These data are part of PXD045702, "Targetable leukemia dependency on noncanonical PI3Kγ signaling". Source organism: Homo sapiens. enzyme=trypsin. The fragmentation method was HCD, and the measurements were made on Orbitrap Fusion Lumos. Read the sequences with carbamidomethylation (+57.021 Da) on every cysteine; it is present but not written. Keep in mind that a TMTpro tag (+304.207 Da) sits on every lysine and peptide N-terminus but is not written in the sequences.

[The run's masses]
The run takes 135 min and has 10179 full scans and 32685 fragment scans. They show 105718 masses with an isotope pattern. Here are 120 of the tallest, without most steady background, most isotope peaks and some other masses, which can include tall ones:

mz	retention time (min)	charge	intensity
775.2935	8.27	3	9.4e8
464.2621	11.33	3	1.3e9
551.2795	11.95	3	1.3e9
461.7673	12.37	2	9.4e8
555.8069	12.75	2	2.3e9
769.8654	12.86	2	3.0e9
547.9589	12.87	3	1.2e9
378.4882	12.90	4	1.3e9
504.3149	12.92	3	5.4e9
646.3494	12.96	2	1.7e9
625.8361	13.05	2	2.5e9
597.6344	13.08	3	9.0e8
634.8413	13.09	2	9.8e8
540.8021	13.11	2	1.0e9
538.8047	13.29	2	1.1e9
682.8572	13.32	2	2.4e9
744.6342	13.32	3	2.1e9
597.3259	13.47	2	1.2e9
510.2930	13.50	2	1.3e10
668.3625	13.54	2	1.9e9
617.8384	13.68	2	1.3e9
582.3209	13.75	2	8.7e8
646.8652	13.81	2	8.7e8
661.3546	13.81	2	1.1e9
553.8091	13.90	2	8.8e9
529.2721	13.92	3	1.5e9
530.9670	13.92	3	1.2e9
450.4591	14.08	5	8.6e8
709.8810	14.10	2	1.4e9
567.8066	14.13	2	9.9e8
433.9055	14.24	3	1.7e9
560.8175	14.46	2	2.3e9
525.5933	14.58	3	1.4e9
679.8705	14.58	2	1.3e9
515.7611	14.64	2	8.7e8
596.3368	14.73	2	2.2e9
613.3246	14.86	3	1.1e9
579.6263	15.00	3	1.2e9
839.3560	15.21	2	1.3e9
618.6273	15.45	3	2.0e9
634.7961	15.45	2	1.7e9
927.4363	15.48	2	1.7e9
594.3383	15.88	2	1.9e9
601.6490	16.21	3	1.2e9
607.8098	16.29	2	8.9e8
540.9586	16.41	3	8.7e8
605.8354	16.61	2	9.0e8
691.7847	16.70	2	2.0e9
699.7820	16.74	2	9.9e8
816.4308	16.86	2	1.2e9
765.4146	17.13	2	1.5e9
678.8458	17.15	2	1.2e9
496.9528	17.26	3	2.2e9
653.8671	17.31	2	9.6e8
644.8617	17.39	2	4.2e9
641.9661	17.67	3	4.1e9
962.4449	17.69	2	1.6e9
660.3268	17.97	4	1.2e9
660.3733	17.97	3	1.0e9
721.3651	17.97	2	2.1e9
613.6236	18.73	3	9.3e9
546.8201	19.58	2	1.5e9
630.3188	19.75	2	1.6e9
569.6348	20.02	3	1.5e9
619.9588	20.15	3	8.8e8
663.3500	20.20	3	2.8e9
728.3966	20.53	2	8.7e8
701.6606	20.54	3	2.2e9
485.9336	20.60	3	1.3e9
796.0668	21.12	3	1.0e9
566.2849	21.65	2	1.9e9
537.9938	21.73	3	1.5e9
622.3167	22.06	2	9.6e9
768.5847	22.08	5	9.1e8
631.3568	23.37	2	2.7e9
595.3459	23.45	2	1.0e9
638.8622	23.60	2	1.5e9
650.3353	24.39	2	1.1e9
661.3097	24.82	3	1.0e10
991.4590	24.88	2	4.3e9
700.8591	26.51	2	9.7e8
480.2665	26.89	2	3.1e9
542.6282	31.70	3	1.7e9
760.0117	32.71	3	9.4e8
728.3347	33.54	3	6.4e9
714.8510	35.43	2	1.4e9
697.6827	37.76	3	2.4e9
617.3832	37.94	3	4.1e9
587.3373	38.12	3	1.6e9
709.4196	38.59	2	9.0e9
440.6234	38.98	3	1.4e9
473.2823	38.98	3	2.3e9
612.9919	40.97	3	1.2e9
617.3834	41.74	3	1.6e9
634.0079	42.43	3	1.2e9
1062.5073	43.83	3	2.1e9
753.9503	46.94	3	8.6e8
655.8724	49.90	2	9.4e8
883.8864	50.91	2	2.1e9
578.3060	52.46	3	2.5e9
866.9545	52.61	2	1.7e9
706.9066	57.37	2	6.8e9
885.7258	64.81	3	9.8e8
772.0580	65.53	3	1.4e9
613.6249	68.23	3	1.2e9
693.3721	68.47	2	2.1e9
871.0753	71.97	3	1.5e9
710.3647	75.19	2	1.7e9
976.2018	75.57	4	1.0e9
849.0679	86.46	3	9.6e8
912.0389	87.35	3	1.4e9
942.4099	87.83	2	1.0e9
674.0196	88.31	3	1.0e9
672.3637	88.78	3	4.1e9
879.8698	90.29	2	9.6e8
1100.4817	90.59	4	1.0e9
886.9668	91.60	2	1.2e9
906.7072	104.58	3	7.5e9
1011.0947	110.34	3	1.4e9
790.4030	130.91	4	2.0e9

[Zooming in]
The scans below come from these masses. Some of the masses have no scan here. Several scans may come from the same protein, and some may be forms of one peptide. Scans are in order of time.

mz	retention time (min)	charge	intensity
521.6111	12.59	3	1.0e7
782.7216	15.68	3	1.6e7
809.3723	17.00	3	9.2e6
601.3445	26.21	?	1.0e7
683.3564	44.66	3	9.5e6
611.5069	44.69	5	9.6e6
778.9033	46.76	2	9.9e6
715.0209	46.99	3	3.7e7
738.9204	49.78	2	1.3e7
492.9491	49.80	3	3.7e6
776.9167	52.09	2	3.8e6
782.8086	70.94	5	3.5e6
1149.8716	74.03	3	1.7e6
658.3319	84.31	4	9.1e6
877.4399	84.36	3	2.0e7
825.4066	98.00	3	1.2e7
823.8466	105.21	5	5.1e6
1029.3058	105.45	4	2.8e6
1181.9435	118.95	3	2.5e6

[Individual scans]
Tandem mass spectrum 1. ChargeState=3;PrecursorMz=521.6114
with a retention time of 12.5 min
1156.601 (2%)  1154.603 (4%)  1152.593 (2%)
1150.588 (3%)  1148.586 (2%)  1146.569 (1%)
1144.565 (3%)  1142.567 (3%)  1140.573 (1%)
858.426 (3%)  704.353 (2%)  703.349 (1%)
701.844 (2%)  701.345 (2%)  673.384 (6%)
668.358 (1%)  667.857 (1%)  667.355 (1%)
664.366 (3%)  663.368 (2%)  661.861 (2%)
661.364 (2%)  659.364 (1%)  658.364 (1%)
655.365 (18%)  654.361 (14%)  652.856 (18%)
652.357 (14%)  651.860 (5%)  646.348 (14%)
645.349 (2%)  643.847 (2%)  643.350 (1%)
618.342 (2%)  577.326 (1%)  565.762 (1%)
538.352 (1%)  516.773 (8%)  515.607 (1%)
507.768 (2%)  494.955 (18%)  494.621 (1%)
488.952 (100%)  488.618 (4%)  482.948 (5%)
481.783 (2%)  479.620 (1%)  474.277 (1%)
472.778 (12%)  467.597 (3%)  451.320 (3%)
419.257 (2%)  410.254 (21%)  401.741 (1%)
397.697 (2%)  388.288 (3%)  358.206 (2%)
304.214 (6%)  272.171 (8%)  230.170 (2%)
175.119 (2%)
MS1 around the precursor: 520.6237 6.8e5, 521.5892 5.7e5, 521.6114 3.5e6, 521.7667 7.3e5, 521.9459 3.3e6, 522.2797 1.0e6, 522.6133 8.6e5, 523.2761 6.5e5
Assigned peaks:
451.32 y1+
304.21 y2++
410.25 y4++
1144.57 y7+
419.26 b1+
577.33 b3+
401.74 y4-NH3++
646.35 b4-H3PO4+
858.43 b6-H3PO4+
507.77 b7-H3PO4++
488.95 parent-H3PO4+++
515.61 parent-H2O+++
Suggested sequence: NTGS(ph)PDRK - 0.98
Protein: Tyrosine-protein kinase BAZ1B (BAZ1B, Q9UIG0)

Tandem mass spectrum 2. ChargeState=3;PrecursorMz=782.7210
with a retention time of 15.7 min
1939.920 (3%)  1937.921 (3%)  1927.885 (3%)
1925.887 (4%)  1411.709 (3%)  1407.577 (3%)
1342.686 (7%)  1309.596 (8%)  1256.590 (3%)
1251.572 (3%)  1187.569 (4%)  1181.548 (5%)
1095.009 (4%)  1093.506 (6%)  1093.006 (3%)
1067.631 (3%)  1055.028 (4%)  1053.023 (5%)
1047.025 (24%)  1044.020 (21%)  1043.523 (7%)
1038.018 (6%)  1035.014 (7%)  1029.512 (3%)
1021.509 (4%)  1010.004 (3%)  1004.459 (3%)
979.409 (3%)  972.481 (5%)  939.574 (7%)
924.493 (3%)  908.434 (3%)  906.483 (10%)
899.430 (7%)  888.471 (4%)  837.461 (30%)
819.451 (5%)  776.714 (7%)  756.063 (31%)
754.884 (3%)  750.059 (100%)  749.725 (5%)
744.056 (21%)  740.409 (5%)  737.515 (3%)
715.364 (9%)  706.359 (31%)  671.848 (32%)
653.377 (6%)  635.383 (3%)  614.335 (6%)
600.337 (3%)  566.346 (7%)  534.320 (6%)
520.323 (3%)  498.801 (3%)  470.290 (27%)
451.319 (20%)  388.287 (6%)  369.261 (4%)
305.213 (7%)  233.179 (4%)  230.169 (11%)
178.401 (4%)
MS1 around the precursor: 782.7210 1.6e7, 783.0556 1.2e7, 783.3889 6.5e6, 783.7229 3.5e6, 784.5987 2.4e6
Assigned peaks:
451.32 y1+
566.35 y2+
653.38 y3+
740.41 y4+
837.46 y5+
1004.46 y6+
1407.58 y10+
737.52 b1+
369.26 b1++
939.57 b3+
470.29 b3++
498.80 b4++
1067.63 b5+
534.32 b5++
614.34 b6++
1342.69 b7+
671.85 b7++
819.45 y5-H2O+
906.48 y6-H3PO4+
1021.51 y7-H3PO4+
1181.55 y8-H3PO4+
1309.60 y10-H3PO4+
1411.71 b8-H3PO4+
706.36 b8-H3PO4++
754.88 b9-H3PO4++
899.43 b12-H3PO4++
750.06 parent-H3PO4+++
776.71 parent-H2O+++
305.21 intact tag
Suggested sequence: KSDGACDS(ph)PSSDK - 0.99
Protein: Tyrosine-protein kinase BAZ1B (BAZ1B, Q9UIG0)

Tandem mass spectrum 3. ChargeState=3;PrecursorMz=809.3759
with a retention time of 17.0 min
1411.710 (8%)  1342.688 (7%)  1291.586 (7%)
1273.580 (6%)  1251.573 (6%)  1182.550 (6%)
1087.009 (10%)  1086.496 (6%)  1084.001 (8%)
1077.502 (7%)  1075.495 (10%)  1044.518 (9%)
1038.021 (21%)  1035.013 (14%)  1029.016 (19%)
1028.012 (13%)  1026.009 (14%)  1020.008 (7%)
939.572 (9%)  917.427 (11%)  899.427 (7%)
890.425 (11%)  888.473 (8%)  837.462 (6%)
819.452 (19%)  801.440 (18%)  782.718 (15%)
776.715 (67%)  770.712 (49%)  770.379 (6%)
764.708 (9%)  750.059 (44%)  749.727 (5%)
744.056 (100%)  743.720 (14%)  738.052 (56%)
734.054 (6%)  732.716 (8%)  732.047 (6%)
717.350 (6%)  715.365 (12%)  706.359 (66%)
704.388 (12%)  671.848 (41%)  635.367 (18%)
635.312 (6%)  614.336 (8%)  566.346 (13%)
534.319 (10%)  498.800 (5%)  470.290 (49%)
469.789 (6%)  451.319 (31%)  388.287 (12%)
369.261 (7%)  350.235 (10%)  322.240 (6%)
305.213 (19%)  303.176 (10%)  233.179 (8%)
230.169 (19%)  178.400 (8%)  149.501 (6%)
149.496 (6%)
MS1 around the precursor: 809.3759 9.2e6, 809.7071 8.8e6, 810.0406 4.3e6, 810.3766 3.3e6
Relative to scan 2, the neutral mass is about 79.96 Da heavier. The peaks in common include scan 2's b3++, b4++, b5++, b6++, b7+, b7++, y1+ and y2+. Moved by the same mass: that scan's y5+ to 917.43.
Assigned peaks:
451.32 y1+
566.35 y2+
917.43 y5+
369.26 b1++
939.57 b3+
470.29 b3++
498.80 b4++
534.32 b5++
614.34 b6++
1342.69 b7+
671.85 b7++
635.37 y3-H3PO4+
819.45 y5-H3PO4+
1411.71 b8-H3PO4+
706.36 b8-H3PO4++
776.72 parent-H3PO4+++
305.21 intact tag
Suggested sequence: KSDGACDS(ph)PSS(ph)DK - 0.95
Protein: Tyrosine-protein kinase BAZ1B (BAZ1B, Q9UIG0)

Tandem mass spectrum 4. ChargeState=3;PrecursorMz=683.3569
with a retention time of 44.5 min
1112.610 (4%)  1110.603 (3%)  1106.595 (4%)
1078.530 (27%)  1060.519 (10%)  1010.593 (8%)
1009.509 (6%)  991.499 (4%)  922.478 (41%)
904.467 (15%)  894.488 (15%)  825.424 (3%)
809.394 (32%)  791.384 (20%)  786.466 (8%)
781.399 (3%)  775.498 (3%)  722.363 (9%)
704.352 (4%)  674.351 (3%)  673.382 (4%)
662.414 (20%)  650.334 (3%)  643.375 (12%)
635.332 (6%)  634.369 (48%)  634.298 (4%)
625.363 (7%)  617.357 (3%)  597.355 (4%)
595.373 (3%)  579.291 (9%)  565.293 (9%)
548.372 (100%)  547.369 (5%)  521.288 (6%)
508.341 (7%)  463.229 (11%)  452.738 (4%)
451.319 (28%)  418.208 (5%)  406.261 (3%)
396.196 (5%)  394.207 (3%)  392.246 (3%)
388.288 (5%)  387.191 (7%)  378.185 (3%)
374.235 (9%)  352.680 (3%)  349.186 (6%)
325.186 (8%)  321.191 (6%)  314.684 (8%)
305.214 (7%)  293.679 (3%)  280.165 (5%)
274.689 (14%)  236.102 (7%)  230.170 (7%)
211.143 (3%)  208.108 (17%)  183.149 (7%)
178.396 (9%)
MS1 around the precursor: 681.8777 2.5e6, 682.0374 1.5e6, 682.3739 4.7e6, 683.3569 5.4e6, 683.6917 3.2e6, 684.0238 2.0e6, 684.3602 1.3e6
Assigned peaks:
451.32 y1+
548.37 y2+
274.69 y2++
662.41 y3+
775.50 y4+
406.26 b1+
521.29 b2+
635.33 b3+
722.36 b4+
809.39 b5+
922.48 b6+
1009.51 b7+
704.35 b4-H2O+
791.38 b5-H2O+
904.47 b6-H2O+
991.50 b7-H2O+
1078.53 b8-H3PO4+
781.40 a5+
894.49 a6+
183.15 int. PL-CO
211.14 int. PL
325.19 int. PLN
305.21 intact tag
Suggested sequence: TDNSSLSS(ph)PLNPK - 0.98
Protein: Tyrosine-protein kinase BAZ1B (BAZ1B, Q9UIG0)

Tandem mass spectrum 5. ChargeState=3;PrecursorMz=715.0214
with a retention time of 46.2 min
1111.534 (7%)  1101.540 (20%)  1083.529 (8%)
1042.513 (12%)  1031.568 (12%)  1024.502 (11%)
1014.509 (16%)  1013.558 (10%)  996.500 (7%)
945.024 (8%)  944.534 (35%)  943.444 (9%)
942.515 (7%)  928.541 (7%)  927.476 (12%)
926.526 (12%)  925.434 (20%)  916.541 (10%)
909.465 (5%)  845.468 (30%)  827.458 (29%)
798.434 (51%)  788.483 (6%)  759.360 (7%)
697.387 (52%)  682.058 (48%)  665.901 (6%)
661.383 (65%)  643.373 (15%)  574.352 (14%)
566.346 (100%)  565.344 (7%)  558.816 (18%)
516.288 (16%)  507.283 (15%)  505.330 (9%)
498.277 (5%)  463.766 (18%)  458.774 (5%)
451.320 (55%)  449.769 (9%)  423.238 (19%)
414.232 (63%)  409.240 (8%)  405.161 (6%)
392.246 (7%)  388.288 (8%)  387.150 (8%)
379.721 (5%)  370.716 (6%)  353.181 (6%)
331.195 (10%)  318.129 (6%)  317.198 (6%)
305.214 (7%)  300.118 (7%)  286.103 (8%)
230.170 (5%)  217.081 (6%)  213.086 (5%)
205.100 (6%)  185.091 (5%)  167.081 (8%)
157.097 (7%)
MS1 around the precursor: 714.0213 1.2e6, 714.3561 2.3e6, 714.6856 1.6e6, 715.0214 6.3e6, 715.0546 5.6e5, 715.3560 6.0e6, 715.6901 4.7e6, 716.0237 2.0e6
Assigned peaks:
451.32 y1+
566.35 y2+
697.39 y3+
798.43 y4+
927.48 y5+
1014.51 y6+
1101.54 y7+
392.25 b1+
505.33 b2+
759.36 b4+
943.44 b6+
1042.51 b7+
909.47 y5-H2O+
996.50 y6-H2O+
1083.53 y7-H2O+
574.35 b3-H3PO4+
661.38 b4-H3PO4+
845.47 b6-H3PO4+
925.43 b6-H2O+
944.53 b7-H3PO4+
1024.50 b7-H2O+
1031.57 b8-H3PO4+
1111.53 b8-H2O+
157.10 int. SP-CO
167.08 int. SP-H2O
185.09 int. SP
217.08 int. SE
300.12 int. SET-H2O
318.13 int. SET
405.16 int. SSET
305.21 intact tag
Suggested sequence: SIS(ph)SPSVSSETMDK - 0.70 / SISS(ph)PSVSSETMDK - 0.30
The doubt is over which residue is modified.
Protein: E3 SUMO-protein ligase RanBP2 (RANBP2, P49792)

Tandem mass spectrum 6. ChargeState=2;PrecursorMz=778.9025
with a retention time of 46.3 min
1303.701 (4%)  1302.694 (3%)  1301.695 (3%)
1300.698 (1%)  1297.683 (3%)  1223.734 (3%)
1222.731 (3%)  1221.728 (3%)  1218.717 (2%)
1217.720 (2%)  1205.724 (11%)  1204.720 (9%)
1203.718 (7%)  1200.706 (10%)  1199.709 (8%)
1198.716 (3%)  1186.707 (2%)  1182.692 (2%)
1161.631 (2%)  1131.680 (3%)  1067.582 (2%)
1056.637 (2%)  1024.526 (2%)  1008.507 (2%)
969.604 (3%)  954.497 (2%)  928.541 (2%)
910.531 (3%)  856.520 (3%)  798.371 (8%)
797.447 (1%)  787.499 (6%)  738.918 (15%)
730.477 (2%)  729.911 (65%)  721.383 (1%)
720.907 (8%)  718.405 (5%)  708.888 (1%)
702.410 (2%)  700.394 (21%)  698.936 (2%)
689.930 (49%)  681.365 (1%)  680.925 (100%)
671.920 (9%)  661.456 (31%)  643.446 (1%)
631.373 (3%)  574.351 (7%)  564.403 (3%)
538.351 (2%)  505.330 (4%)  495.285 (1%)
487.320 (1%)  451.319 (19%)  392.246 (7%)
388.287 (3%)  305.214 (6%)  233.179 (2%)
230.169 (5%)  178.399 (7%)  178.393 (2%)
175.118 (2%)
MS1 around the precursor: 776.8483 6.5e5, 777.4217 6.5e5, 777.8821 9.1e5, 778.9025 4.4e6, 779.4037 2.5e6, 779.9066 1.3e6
Assigned peaks:
451.32 y1+
564.40 y2+
661.46 y3+
392.25 b1+
505.33 b2+
643.45 y3-H2O+
730.48 y4-H3PO4+
787.50 y5-H3PO4+
954.50 y6-H3PO4+
1067.58 y7-H3PO4+
487.32 b2-H2O+
574.35 b3-H3PO4+
631.37 b4-H3PO4+
798.37 b5-H3PO4+
1008.51 b7-H3PO4+
729.91 parent-H3PO4++
305.21 intact tag
Suggested sequence: SLS(ph)GS(ph)PLK - 0.99
Protein: Tyrosine-protein kinase BAZ1B (BAZ1B, Q9UIG0)

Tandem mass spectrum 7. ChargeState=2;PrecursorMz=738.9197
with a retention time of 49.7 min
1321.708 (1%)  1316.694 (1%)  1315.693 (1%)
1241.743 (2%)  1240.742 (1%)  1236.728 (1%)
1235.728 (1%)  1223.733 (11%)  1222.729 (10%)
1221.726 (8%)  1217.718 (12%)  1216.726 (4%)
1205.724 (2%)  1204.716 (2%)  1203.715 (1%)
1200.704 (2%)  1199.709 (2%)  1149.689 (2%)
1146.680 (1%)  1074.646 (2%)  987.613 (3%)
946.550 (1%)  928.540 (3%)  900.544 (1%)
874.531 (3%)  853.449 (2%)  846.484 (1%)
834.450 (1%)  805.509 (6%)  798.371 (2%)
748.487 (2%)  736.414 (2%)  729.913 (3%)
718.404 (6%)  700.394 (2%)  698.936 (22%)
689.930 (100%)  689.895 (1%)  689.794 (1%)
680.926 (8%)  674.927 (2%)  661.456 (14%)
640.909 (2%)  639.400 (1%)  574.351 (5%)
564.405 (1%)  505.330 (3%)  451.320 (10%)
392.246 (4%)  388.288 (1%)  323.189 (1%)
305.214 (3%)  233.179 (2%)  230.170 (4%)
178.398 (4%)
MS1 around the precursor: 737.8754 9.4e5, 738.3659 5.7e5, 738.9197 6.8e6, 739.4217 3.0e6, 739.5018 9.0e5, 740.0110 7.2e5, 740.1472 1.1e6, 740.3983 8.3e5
Relative to scan 6, this peptide measures about 79.97 Da lighter. The peaks in common include that scan's b1+, b2+, y1+, y2+ and y3+.
Assigned peaks:
451.32 y1+
564.41 y2+
661.46 y3+
748.49 y4+
805.51 y5+
392.25 b1+
505.33 b2+
874.53 y6-H3PO4+
987.61 y7-H3PO4+
574.35 b3-H3PO4+
718.40 b5-H3PO4+
798.37 b5-H2O+
928.54 b7-H3PO4+
689.93 parent-H3PO4++
729.91 parent-H2O++
305.21 intact tag
Suggested sequence: SLS(ph)GSPLK - 0.99
Protein: Tyrosine-protein kinase BAZ1B (BAZ1B, Q9UIG0)

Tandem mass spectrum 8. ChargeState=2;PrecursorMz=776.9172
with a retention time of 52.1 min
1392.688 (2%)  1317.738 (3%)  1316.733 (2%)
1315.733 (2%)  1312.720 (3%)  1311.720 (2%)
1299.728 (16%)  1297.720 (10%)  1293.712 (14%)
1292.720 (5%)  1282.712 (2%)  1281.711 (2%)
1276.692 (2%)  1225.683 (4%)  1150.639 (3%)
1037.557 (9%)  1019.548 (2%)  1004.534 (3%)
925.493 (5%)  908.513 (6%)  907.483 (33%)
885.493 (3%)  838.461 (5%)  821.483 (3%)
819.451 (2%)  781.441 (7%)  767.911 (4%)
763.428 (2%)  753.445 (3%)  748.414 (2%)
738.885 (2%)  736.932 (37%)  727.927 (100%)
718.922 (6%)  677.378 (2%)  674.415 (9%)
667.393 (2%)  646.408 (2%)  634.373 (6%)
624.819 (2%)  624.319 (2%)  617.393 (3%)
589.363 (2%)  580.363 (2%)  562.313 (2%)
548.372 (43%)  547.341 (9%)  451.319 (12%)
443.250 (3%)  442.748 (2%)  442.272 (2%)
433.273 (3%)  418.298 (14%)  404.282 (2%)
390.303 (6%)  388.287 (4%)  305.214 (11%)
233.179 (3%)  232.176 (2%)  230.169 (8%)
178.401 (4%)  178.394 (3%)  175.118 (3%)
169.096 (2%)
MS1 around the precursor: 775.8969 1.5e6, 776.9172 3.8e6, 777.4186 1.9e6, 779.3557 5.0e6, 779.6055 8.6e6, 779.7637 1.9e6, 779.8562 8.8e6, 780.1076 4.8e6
Assigned peaks:
451.32 y1+
548.37 y2+
418.30 b1+
547.34 b2+
634.37 b3+
781.44 b4+
838.46 b5+
617.39 y3-H3PO4+
674.42 y4-H3PO4+
821.48 y5-H3PO4+
908.51 y6-H3PO4+
1037.56 y7-H3PO4+
763.43 b4-H2O+
907.48 b6-H3PO4+
1004.53 b7-H3PO4+
390.30 a1+
753.45 a4+
727.93 parent-H3PO4++
767.91 parent-H2O++
305.21 intact tag
Suggested sequence: IESFGS(ph)PK - 0.99
Protein: E3 SUMO-protein ligase RanBP2 (RANBP2, P49792)

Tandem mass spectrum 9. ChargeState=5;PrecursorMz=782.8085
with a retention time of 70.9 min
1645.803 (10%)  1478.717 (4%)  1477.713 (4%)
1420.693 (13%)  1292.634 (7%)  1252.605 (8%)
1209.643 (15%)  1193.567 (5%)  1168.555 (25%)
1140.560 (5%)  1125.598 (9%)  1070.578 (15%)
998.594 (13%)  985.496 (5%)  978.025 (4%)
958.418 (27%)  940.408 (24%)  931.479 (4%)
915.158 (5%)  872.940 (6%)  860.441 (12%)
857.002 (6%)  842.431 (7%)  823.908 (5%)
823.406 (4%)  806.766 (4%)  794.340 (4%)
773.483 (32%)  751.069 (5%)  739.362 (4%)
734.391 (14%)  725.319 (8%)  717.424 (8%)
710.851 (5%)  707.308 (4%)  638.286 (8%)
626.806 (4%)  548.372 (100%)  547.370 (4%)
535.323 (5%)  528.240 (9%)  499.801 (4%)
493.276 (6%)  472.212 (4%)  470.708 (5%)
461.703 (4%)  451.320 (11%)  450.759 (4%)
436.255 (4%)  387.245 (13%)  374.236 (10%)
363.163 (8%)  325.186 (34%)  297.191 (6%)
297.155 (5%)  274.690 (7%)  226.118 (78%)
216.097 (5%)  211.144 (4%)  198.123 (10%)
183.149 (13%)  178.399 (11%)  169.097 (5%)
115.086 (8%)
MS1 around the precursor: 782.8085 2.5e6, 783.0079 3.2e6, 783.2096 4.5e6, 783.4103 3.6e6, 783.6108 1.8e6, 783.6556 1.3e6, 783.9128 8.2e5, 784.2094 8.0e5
Assigned peaks:
451.32 y1+
548.37 y2+
274.69 y2++
773.48 y4+
387.25 y4++
998.59 y6+
499.80 y6++
1125.60 y17++
1209.64 y19++
806.77 y19+++
472.21 b1+
958.42 b6+
1168.56 b8+
638.29 b3-H2O+
725.32 b4-H2O+
860.44 b6-H3PO4+
940.41 b6-H2O+
1070.58 b8-H3PO4+
1140.56 a8+
169.10 int. PA
183.15 int. PL-CO
198.12 int. QP-CO
211.14 int. PL
216.10 int. SQ
226.12 int. QP
297.16 int. PAQ
325.19 int. PQV
436.26 int. QPLP
493.28 int. PQVPA
535.32 int. PLPQV
Suggested sequence: S(ph)PSSSQPLPQVPAPAQSQTQFHVQPQPQPK - 0.90

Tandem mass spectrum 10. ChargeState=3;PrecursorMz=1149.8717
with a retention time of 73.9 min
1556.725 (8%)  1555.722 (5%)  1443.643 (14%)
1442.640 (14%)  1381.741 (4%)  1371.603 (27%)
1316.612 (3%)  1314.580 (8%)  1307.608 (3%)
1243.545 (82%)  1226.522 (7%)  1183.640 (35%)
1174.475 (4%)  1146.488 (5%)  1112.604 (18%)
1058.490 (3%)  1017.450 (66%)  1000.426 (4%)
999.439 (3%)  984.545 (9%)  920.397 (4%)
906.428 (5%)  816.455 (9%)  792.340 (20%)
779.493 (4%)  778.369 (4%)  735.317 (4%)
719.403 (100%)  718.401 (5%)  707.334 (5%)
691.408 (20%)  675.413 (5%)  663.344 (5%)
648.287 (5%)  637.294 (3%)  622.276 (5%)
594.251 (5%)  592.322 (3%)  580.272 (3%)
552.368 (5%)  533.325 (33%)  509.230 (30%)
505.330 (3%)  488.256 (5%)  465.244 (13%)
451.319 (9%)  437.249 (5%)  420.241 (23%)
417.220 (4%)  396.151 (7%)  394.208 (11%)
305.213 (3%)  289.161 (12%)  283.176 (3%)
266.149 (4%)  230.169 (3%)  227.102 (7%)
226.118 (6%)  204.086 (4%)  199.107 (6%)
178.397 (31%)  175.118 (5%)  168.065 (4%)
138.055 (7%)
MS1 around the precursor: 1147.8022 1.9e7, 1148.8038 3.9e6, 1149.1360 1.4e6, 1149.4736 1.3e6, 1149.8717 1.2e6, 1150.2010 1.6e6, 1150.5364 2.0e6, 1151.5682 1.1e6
Assigned peaks:
175.12 y1+
289.16 y3+
417.22 y4+
488.26 y5+
648.29 y6+
735.32 y7+
792.34 y8+
920.40 y9+
1017.45 y10+
509.23 y10++
1146.49 y11+
1243.55 y12+
622.28 y12++
1314.58 y13+
1371.60 y14+
1442.64 y15+
1555.72 y16+
778.37 y16++
420.24 b1+
533.33 b2+
719.40 b3+
816.46 b4+
984.55 b6+
1112.60 b7+
1183.64 b8+
1381.74 b10+
999.44 y10-H2O+
1000.43 y10-NH3+
1226.52 y12-NH3+
505.33 a2+
691.41 a3+
199.11 int. PT
226.12 int. PQ
227.10 int. PE
266.15 int. PPA
394.21 int. PPAQ
465.24 int. PPAQA
305.21 intact tag
1443.64 y15+ iso1
1556.73 y16+ iso1
Suggested sequence: DIWPPAQAPTS(ph)SQELAGAPEPQGSCAQGGR - 0.50 / DIWPPAQAPTSS(ph)QELAGAPEPQGSCAQGGR - 0.45
The doubt is over which residue is modified.
Protein: RNA polymerase II subunit A C-terminal domain phosphatase (CTDP1, Q9Y5B0)

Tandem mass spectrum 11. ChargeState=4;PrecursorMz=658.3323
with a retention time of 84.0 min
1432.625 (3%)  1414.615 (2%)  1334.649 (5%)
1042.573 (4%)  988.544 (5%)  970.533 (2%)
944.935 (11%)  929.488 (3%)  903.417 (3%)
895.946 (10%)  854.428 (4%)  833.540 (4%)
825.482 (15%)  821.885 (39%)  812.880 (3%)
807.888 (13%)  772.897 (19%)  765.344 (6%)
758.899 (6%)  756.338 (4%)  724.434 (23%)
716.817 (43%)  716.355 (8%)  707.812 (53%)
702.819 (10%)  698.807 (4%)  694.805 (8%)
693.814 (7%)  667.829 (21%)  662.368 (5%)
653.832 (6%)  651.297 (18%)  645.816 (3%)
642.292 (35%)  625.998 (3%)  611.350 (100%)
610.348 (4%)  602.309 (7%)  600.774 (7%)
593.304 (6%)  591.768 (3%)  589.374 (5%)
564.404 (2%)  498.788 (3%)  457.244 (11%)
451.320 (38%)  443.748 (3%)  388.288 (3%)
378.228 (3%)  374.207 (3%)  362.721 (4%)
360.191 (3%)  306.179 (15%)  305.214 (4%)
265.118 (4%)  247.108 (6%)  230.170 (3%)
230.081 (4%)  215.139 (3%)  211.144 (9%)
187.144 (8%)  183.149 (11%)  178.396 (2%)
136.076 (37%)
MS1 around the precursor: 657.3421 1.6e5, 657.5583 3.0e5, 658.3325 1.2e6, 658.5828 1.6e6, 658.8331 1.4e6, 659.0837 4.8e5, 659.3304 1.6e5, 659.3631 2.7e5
Assigned peaks:
451.32 y1+
611.35 y2+
306.18 y2++
724.43 y3+
362.72 y3++
825.48 y4+
988.54 y5+
589.37 b2+
600.77 b7++
651.30 b8++
1432.63 b9+
716.82 b9++
765.34 b10++
821.89 b11++
903.42 b12++
970.53 y5-H2O+
378.23 b4-H3PO4++
443.75 b5-H3PO4++
591.77 b7-H2O++
602.31 b8-H3PO4++
642.29 b8-H2O++
1334.65 b9-H3PO4+
1414.62 b9-H2O+
667.83 b9-H3PO4++
707.81 b9-H2O++
716.36 b10-H3PO4++
756.34 b10-H2O++
772.90 b11-H3PO4++
812.88 b11-H2O++
854.43 b12-H3PO4++
944.94 b13-H2O++
653.83 parent-H2O++++
183.15 int. PL-CO
187.14 int. TL-CO
211.14 int. PL
215.14 int. TL
247.11 int. YT-H2O
265.12 int. YT
374.21 int. PLY
136.08 immonium Y
305.21 intact tag
Suggested sequence: RQPS(ph)MSETMPLYTLCK - 0.98
Protein: RNA polymerase II subunit A C-terminal domain phosphatase (CTDP1, Q9Y5B0)

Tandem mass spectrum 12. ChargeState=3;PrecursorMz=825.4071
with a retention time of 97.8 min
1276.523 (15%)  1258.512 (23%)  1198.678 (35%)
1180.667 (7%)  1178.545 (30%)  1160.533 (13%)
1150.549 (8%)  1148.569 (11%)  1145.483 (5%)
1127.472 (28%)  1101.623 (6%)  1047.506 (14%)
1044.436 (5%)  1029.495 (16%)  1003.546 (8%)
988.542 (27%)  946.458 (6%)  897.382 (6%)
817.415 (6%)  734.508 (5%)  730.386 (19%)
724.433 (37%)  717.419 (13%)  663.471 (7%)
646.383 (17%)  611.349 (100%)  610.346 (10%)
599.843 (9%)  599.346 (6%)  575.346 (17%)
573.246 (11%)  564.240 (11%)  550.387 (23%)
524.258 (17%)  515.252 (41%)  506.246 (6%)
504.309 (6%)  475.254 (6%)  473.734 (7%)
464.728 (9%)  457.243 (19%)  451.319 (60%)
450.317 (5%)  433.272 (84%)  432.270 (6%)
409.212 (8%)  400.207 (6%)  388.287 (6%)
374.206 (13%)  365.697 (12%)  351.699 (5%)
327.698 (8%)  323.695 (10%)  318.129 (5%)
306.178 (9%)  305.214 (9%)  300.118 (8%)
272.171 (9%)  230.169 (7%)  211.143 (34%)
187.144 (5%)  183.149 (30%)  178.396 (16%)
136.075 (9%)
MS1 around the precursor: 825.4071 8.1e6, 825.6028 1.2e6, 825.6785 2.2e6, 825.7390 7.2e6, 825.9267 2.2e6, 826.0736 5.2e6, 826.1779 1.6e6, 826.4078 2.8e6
Relative to scan 11, the neutral mass is about 156.10 Da lighter. The peaks in common include scan 11's y1+, y2+, y2++, y3+ and y5+. Shifted by that mass: that scan's b2+ to 433.27 (b1+ here), b9+ to 1276.52 (b8+ here).
Assigned peaks:
451.32 y1+
611.35 y2+
306.18 y2++
724.43 y3+
988.54 y5+
1101.62 y6+
1198.68 y7+
599.84 y7++
433.27 b1+
1044.44 b6+
1145.48 b7+
1276.52 b8+
1180.67 y7-H2O+
599.35 b3-H3PO4+
730.39 b4-H3PO4+
817.42 b5-H3PO4+
897.38 b5-H2O+
946.46 b6-H3PO4+
1047.51 b7-H3PO4+
1127.47 b7-H2O+
1178.55 b8-H3PO4+
1258.51 b8-H2O+
183.15 int. PL-CO
211.14 int. PL
300.12 int. SET-H2O
318.13 int. SET
374.21 int. PLY
475.25 int. PLYT
136.08 immonium Y
305.21 intact tag
Suggested sequence: QPS(ph)MSETMPLYTLCK - 0.98
Protein: RNA polymerase II subunit A C-terminal domain phosphatase (CTDP1, Q9Y5B0)

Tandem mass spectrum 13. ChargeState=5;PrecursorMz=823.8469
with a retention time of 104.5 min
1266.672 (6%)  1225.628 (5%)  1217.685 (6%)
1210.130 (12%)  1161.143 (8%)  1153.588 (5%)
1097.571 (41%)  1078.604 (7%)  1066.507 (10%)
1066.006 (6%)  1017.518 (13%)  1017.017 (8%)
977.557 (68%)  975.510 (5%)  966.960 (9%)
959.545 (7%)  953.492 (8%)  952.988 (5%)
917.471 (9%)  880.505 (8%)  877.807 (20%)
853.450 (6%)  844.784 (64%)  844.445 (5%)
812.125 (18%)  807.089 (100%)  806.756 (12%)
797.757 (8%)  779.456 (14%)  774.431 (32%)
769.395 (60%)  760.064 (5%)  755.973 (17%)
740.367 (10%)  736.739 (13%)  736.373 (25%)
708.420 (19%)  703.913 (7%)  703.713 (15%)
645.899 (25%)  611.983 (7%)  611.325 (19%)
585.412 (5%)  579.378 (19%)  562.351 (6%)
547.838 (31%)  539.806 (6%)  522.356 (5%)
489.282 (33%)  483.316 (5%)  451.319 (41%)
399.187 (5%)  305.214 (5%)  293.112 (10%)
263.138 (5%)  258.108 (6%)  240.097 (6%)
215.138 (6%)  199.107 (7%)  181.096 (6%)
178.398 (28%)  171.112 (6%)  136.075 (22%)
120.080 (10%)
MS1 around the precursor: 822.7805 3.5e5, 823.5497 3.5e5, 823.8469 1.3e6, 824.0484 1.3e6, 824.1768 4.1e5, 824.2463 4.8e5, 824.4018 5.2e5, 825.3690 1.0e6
Assigned peaks:
451.32 y1+
579.38 y2+
708.42 y3+
779.46 y4+
880.51 y5+
977.56 y6+
489.28 y6++
1078.60 y7+
539.81 y7++
585.41 b2++
755.97 b5++
736.37 b11+++
1153.59 b12++
769.40 b12+++
1210.13 b13++
807.09 b13+++
1266.67 b14++
844.78 b14+++
877.81 b15+++
562.35 y2-NH3+
959.55 y6-H2O+
1161.14 b13-H3PO4++
1217.69 b14-H3PO4++
171.11 int. TP-CO
181.10 int. TP-H2O
199.11 int. TP
215.14 int. LT
240.10 int. EQ-H2O
258.11 int. EQ
263.14 int. VY
293.11 int. YE
399.19 int. PTAE
774.43 int. KPED
136.08 immonium Y
305.21 intact tag
Suggested sequence: KKPEDS(ph)PSDDDVLIVYELTPTAEQK picked at isotope +1 - 0.80 / KKPEDSPS(ph)DDDVLIVYELTPTAEQK picked at isotope +1 - 0.15
The doubt is over which residue is modified.
Protein: E3 SUMO-protein ligase RanBP2 (RANBP2, P49792)

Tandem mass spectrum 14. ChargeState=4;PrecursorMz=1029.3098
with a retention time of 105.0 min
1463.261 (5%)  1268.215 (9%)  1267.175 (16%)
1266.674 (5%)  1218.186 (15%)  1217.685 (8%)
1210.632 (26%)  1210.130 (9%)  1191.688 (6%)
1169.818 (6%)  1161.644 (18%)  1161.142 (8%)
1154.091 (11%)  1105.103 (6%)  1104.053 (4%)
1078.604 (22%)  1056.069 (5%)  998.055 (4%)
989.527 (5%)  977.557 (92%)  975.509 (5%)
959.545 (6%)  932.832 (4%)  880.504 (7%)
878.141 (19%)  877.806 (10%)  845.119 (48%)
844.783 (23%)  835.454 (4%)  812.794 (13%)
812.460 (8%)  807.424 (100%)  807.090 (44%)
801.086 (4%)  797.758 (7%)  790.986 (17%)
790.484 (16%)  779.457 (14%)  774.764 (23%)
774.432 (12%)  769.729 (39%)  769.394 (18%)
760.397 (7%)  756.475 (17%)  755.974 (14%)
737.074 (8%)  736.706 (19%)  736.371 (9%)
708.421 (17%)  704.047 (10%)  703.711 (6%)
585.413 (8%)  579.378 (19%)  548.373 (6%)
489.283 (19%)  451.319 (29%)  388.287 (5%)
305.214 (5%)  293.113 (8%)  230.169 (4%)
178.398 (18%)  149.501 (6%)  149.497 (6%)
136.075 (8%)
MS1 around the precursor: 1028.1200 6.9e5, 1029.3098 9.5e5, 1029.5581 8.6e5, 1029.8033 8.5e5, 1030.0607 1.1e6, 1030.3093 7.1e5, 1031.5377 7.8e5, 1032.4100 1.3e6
Assigned peaks:
451.32 y1+
579.38 y2+
708.42 y3+
779.46 y4+
880.50 y5+
977.56 y6+
489.28 y6++
1078.60 y7+
1191.69 y8+
1169.82 b2+
585.41 b2++
755.97 b5++
1104.05 b11++
736.37 b11+++
769.39 b12+++
1210.13 b13++
807.09 b13+++
1266.67 b14++
844.78 b14+++
877.81 b15+++
959.55 y6-H2O+
1210.63 y19-NH3++
790.48 b6-H3PO4++
1161.14 b13-H3PO4++
1217.69 b14-H3PO4++
293.11 int. YE
774.43 int. KPED
136.08 immonium Y
305.21 intact tag
736.71 b11+++ iso1
756.48 b5++ iso1
769.73 b12+++ iso1
790.99 b6-H3PO4++ iso1
807.42 b13+++ iso1
845.12 b14+++ iso1
878.14 b15+++ iso1
1161.64 b13-H3PO4++ iso1
1218.19 b14-H3PO4++ iso1
Suggested sequence: KKPEDS(ph)PSDDDVLIVYELTPTAEQK - 0.95
Protein: E3 SUMO-protein ligase RanBP2 (RANBP2, P49792)

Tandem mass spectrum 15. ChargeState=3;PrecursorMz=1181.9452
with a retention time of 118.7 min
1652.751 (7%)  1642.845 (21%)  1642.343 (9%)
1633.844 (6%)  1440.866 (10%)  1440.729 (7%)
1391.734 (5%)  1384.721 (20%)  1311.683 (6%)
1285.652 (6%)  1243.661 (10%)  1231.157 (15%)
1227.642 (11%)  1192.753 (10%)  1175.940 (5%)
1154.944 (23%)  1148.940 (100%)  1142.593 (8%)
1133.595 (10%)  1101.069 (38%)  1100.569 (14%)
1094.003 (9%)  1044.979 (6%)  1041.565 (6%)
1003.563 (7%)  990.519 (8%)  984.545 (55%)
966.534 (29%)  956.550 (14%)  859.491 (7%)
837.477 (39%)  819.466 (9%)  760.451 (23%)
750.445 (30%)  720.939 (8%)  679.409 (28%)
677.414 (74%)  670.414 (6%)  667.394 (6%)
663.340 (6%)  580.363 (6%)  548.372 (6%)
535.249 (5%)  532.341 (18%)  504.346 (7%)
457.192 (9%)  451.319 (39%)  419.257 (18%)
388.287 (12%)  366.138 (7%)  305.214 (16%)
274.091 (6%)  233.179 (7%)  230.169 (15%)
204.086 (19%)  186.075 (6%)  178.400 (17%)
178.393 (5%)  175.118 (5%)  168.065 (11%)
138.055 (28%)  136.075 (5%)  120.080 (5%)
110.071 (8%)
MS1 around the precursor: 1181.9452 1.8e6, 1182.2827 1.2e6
Assigned peaks:
451.32 y1+
580.36 y2+
677.41 y3+
419.26 b1+
532.34 b2+
679.41 b3+
750.45 b4+
837.48 b5+
984.55 b6+
1311.68 b9+
1440.73 b10+
760.45 y4-H3PO4+
1192.75 y5-H3PO4+
670.41 y6-H3PO4++
1440.87 y7-H3PO4+
720.94 y7-H3PO4++
859.49 y9-H3PO4++
1231.16 y16-H3PO4++
819.47 b5-H2O+
966.53 b6-H2O+
1384.72 b19-H3PO4++
504.35 a2+
956.55 a6+
1175.94 parent-NH3+++
457.19 int. PTEE
120.08 immonium F
136.08 immonium Y
305.21 intact tag
Suggested sequence: NLFASFPTEESSINYTFKT(ph)PEK picked at isotope +1 - 0.99
Protein: E3 SUMO-protein ligase RanBP2 (RANBP2, P49792)

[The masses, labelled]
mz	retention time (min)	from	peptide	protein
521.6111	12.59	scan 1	NTGS(ph)PDRK	BAZ1B
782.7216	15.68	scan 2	KSDGACDS(ph)PSSDK	BAZ1B
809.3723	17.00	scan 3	KSDGACDS(ph)PSS(ph)DK	BAZ1B
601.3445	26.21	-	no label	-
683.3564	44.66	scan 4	TDNSSLSS(ph)PLNPK	BAZ1B
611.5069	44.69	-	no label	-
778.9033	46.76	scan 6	SLS(ph)GS(ph)PLK	BAZ1B
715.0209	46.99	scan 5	SIS(ph)SPSVSSETMDK (site uncertain)	RANBP2
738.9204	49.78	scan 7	SLS(ph)GSPLK	BAZ1B
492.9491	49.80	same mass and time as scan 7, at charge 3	SLS(ph)GSPLK	BAZ1B
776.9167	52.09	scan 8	IESFGS(ph)PK	RANBP2
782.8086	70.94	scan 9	S(ph)PSSSQPLPQVPAPAQSQTQFHVQPQPQPK	-
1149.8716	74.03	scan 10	DIWPPAQAPTS(ph)SQELAGAPEPQGSCAQGGR (site uncertain)	CTDP1
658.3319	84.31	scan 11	RQPS(ph)MSETMPLYTLCK	CTDP1
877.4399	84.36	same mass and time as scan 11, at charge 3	RQPS(ph)MSETMPLYTLCK	CTDP1
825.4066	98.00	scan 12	QPS(ph)MSETMPLYTLCK	CTDP1
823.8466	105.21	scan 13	KKPEDS(ph)PSDDDVLIVYELTPTAEQK picked at isotope +1 (site uncertain)	RANBP2
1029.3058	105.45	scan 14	KKPEDS(ph)PSDDDVLIVYELTPTAEQK	RANBP2
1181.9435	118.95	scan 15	NLFASFPTEESSINYTFKT(ph)PEK picked at isotope +1	RANBP2

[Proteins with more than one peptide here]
- Scans 1, 2, 3, 4, 6 and 7: 4 peptides of Tyrosine-protein kinase BAZ1B (BAZ1B, Q9UIG0). These scans cover residues 151-163, 309-316, 323-335 and 345-352 of its 1483 residues.
- Scans 5, 8, 13, 14 and 15: 4 peptides of E3 SUMO-protein ligase RanBP2 (RANBP2, P49792). These scans cover residues 2595-2616, 2621-2645, 2802-2815 and 3202-3209 of its 3224 residues.
- Scans 10, 11 and 12: 3 peptides of RNA polymerase II subunit A C-terminal domain phosphatase (CTDP1, Q9Y5B0). These scans cover residues 405-434 and 836-851 of its 961 residues.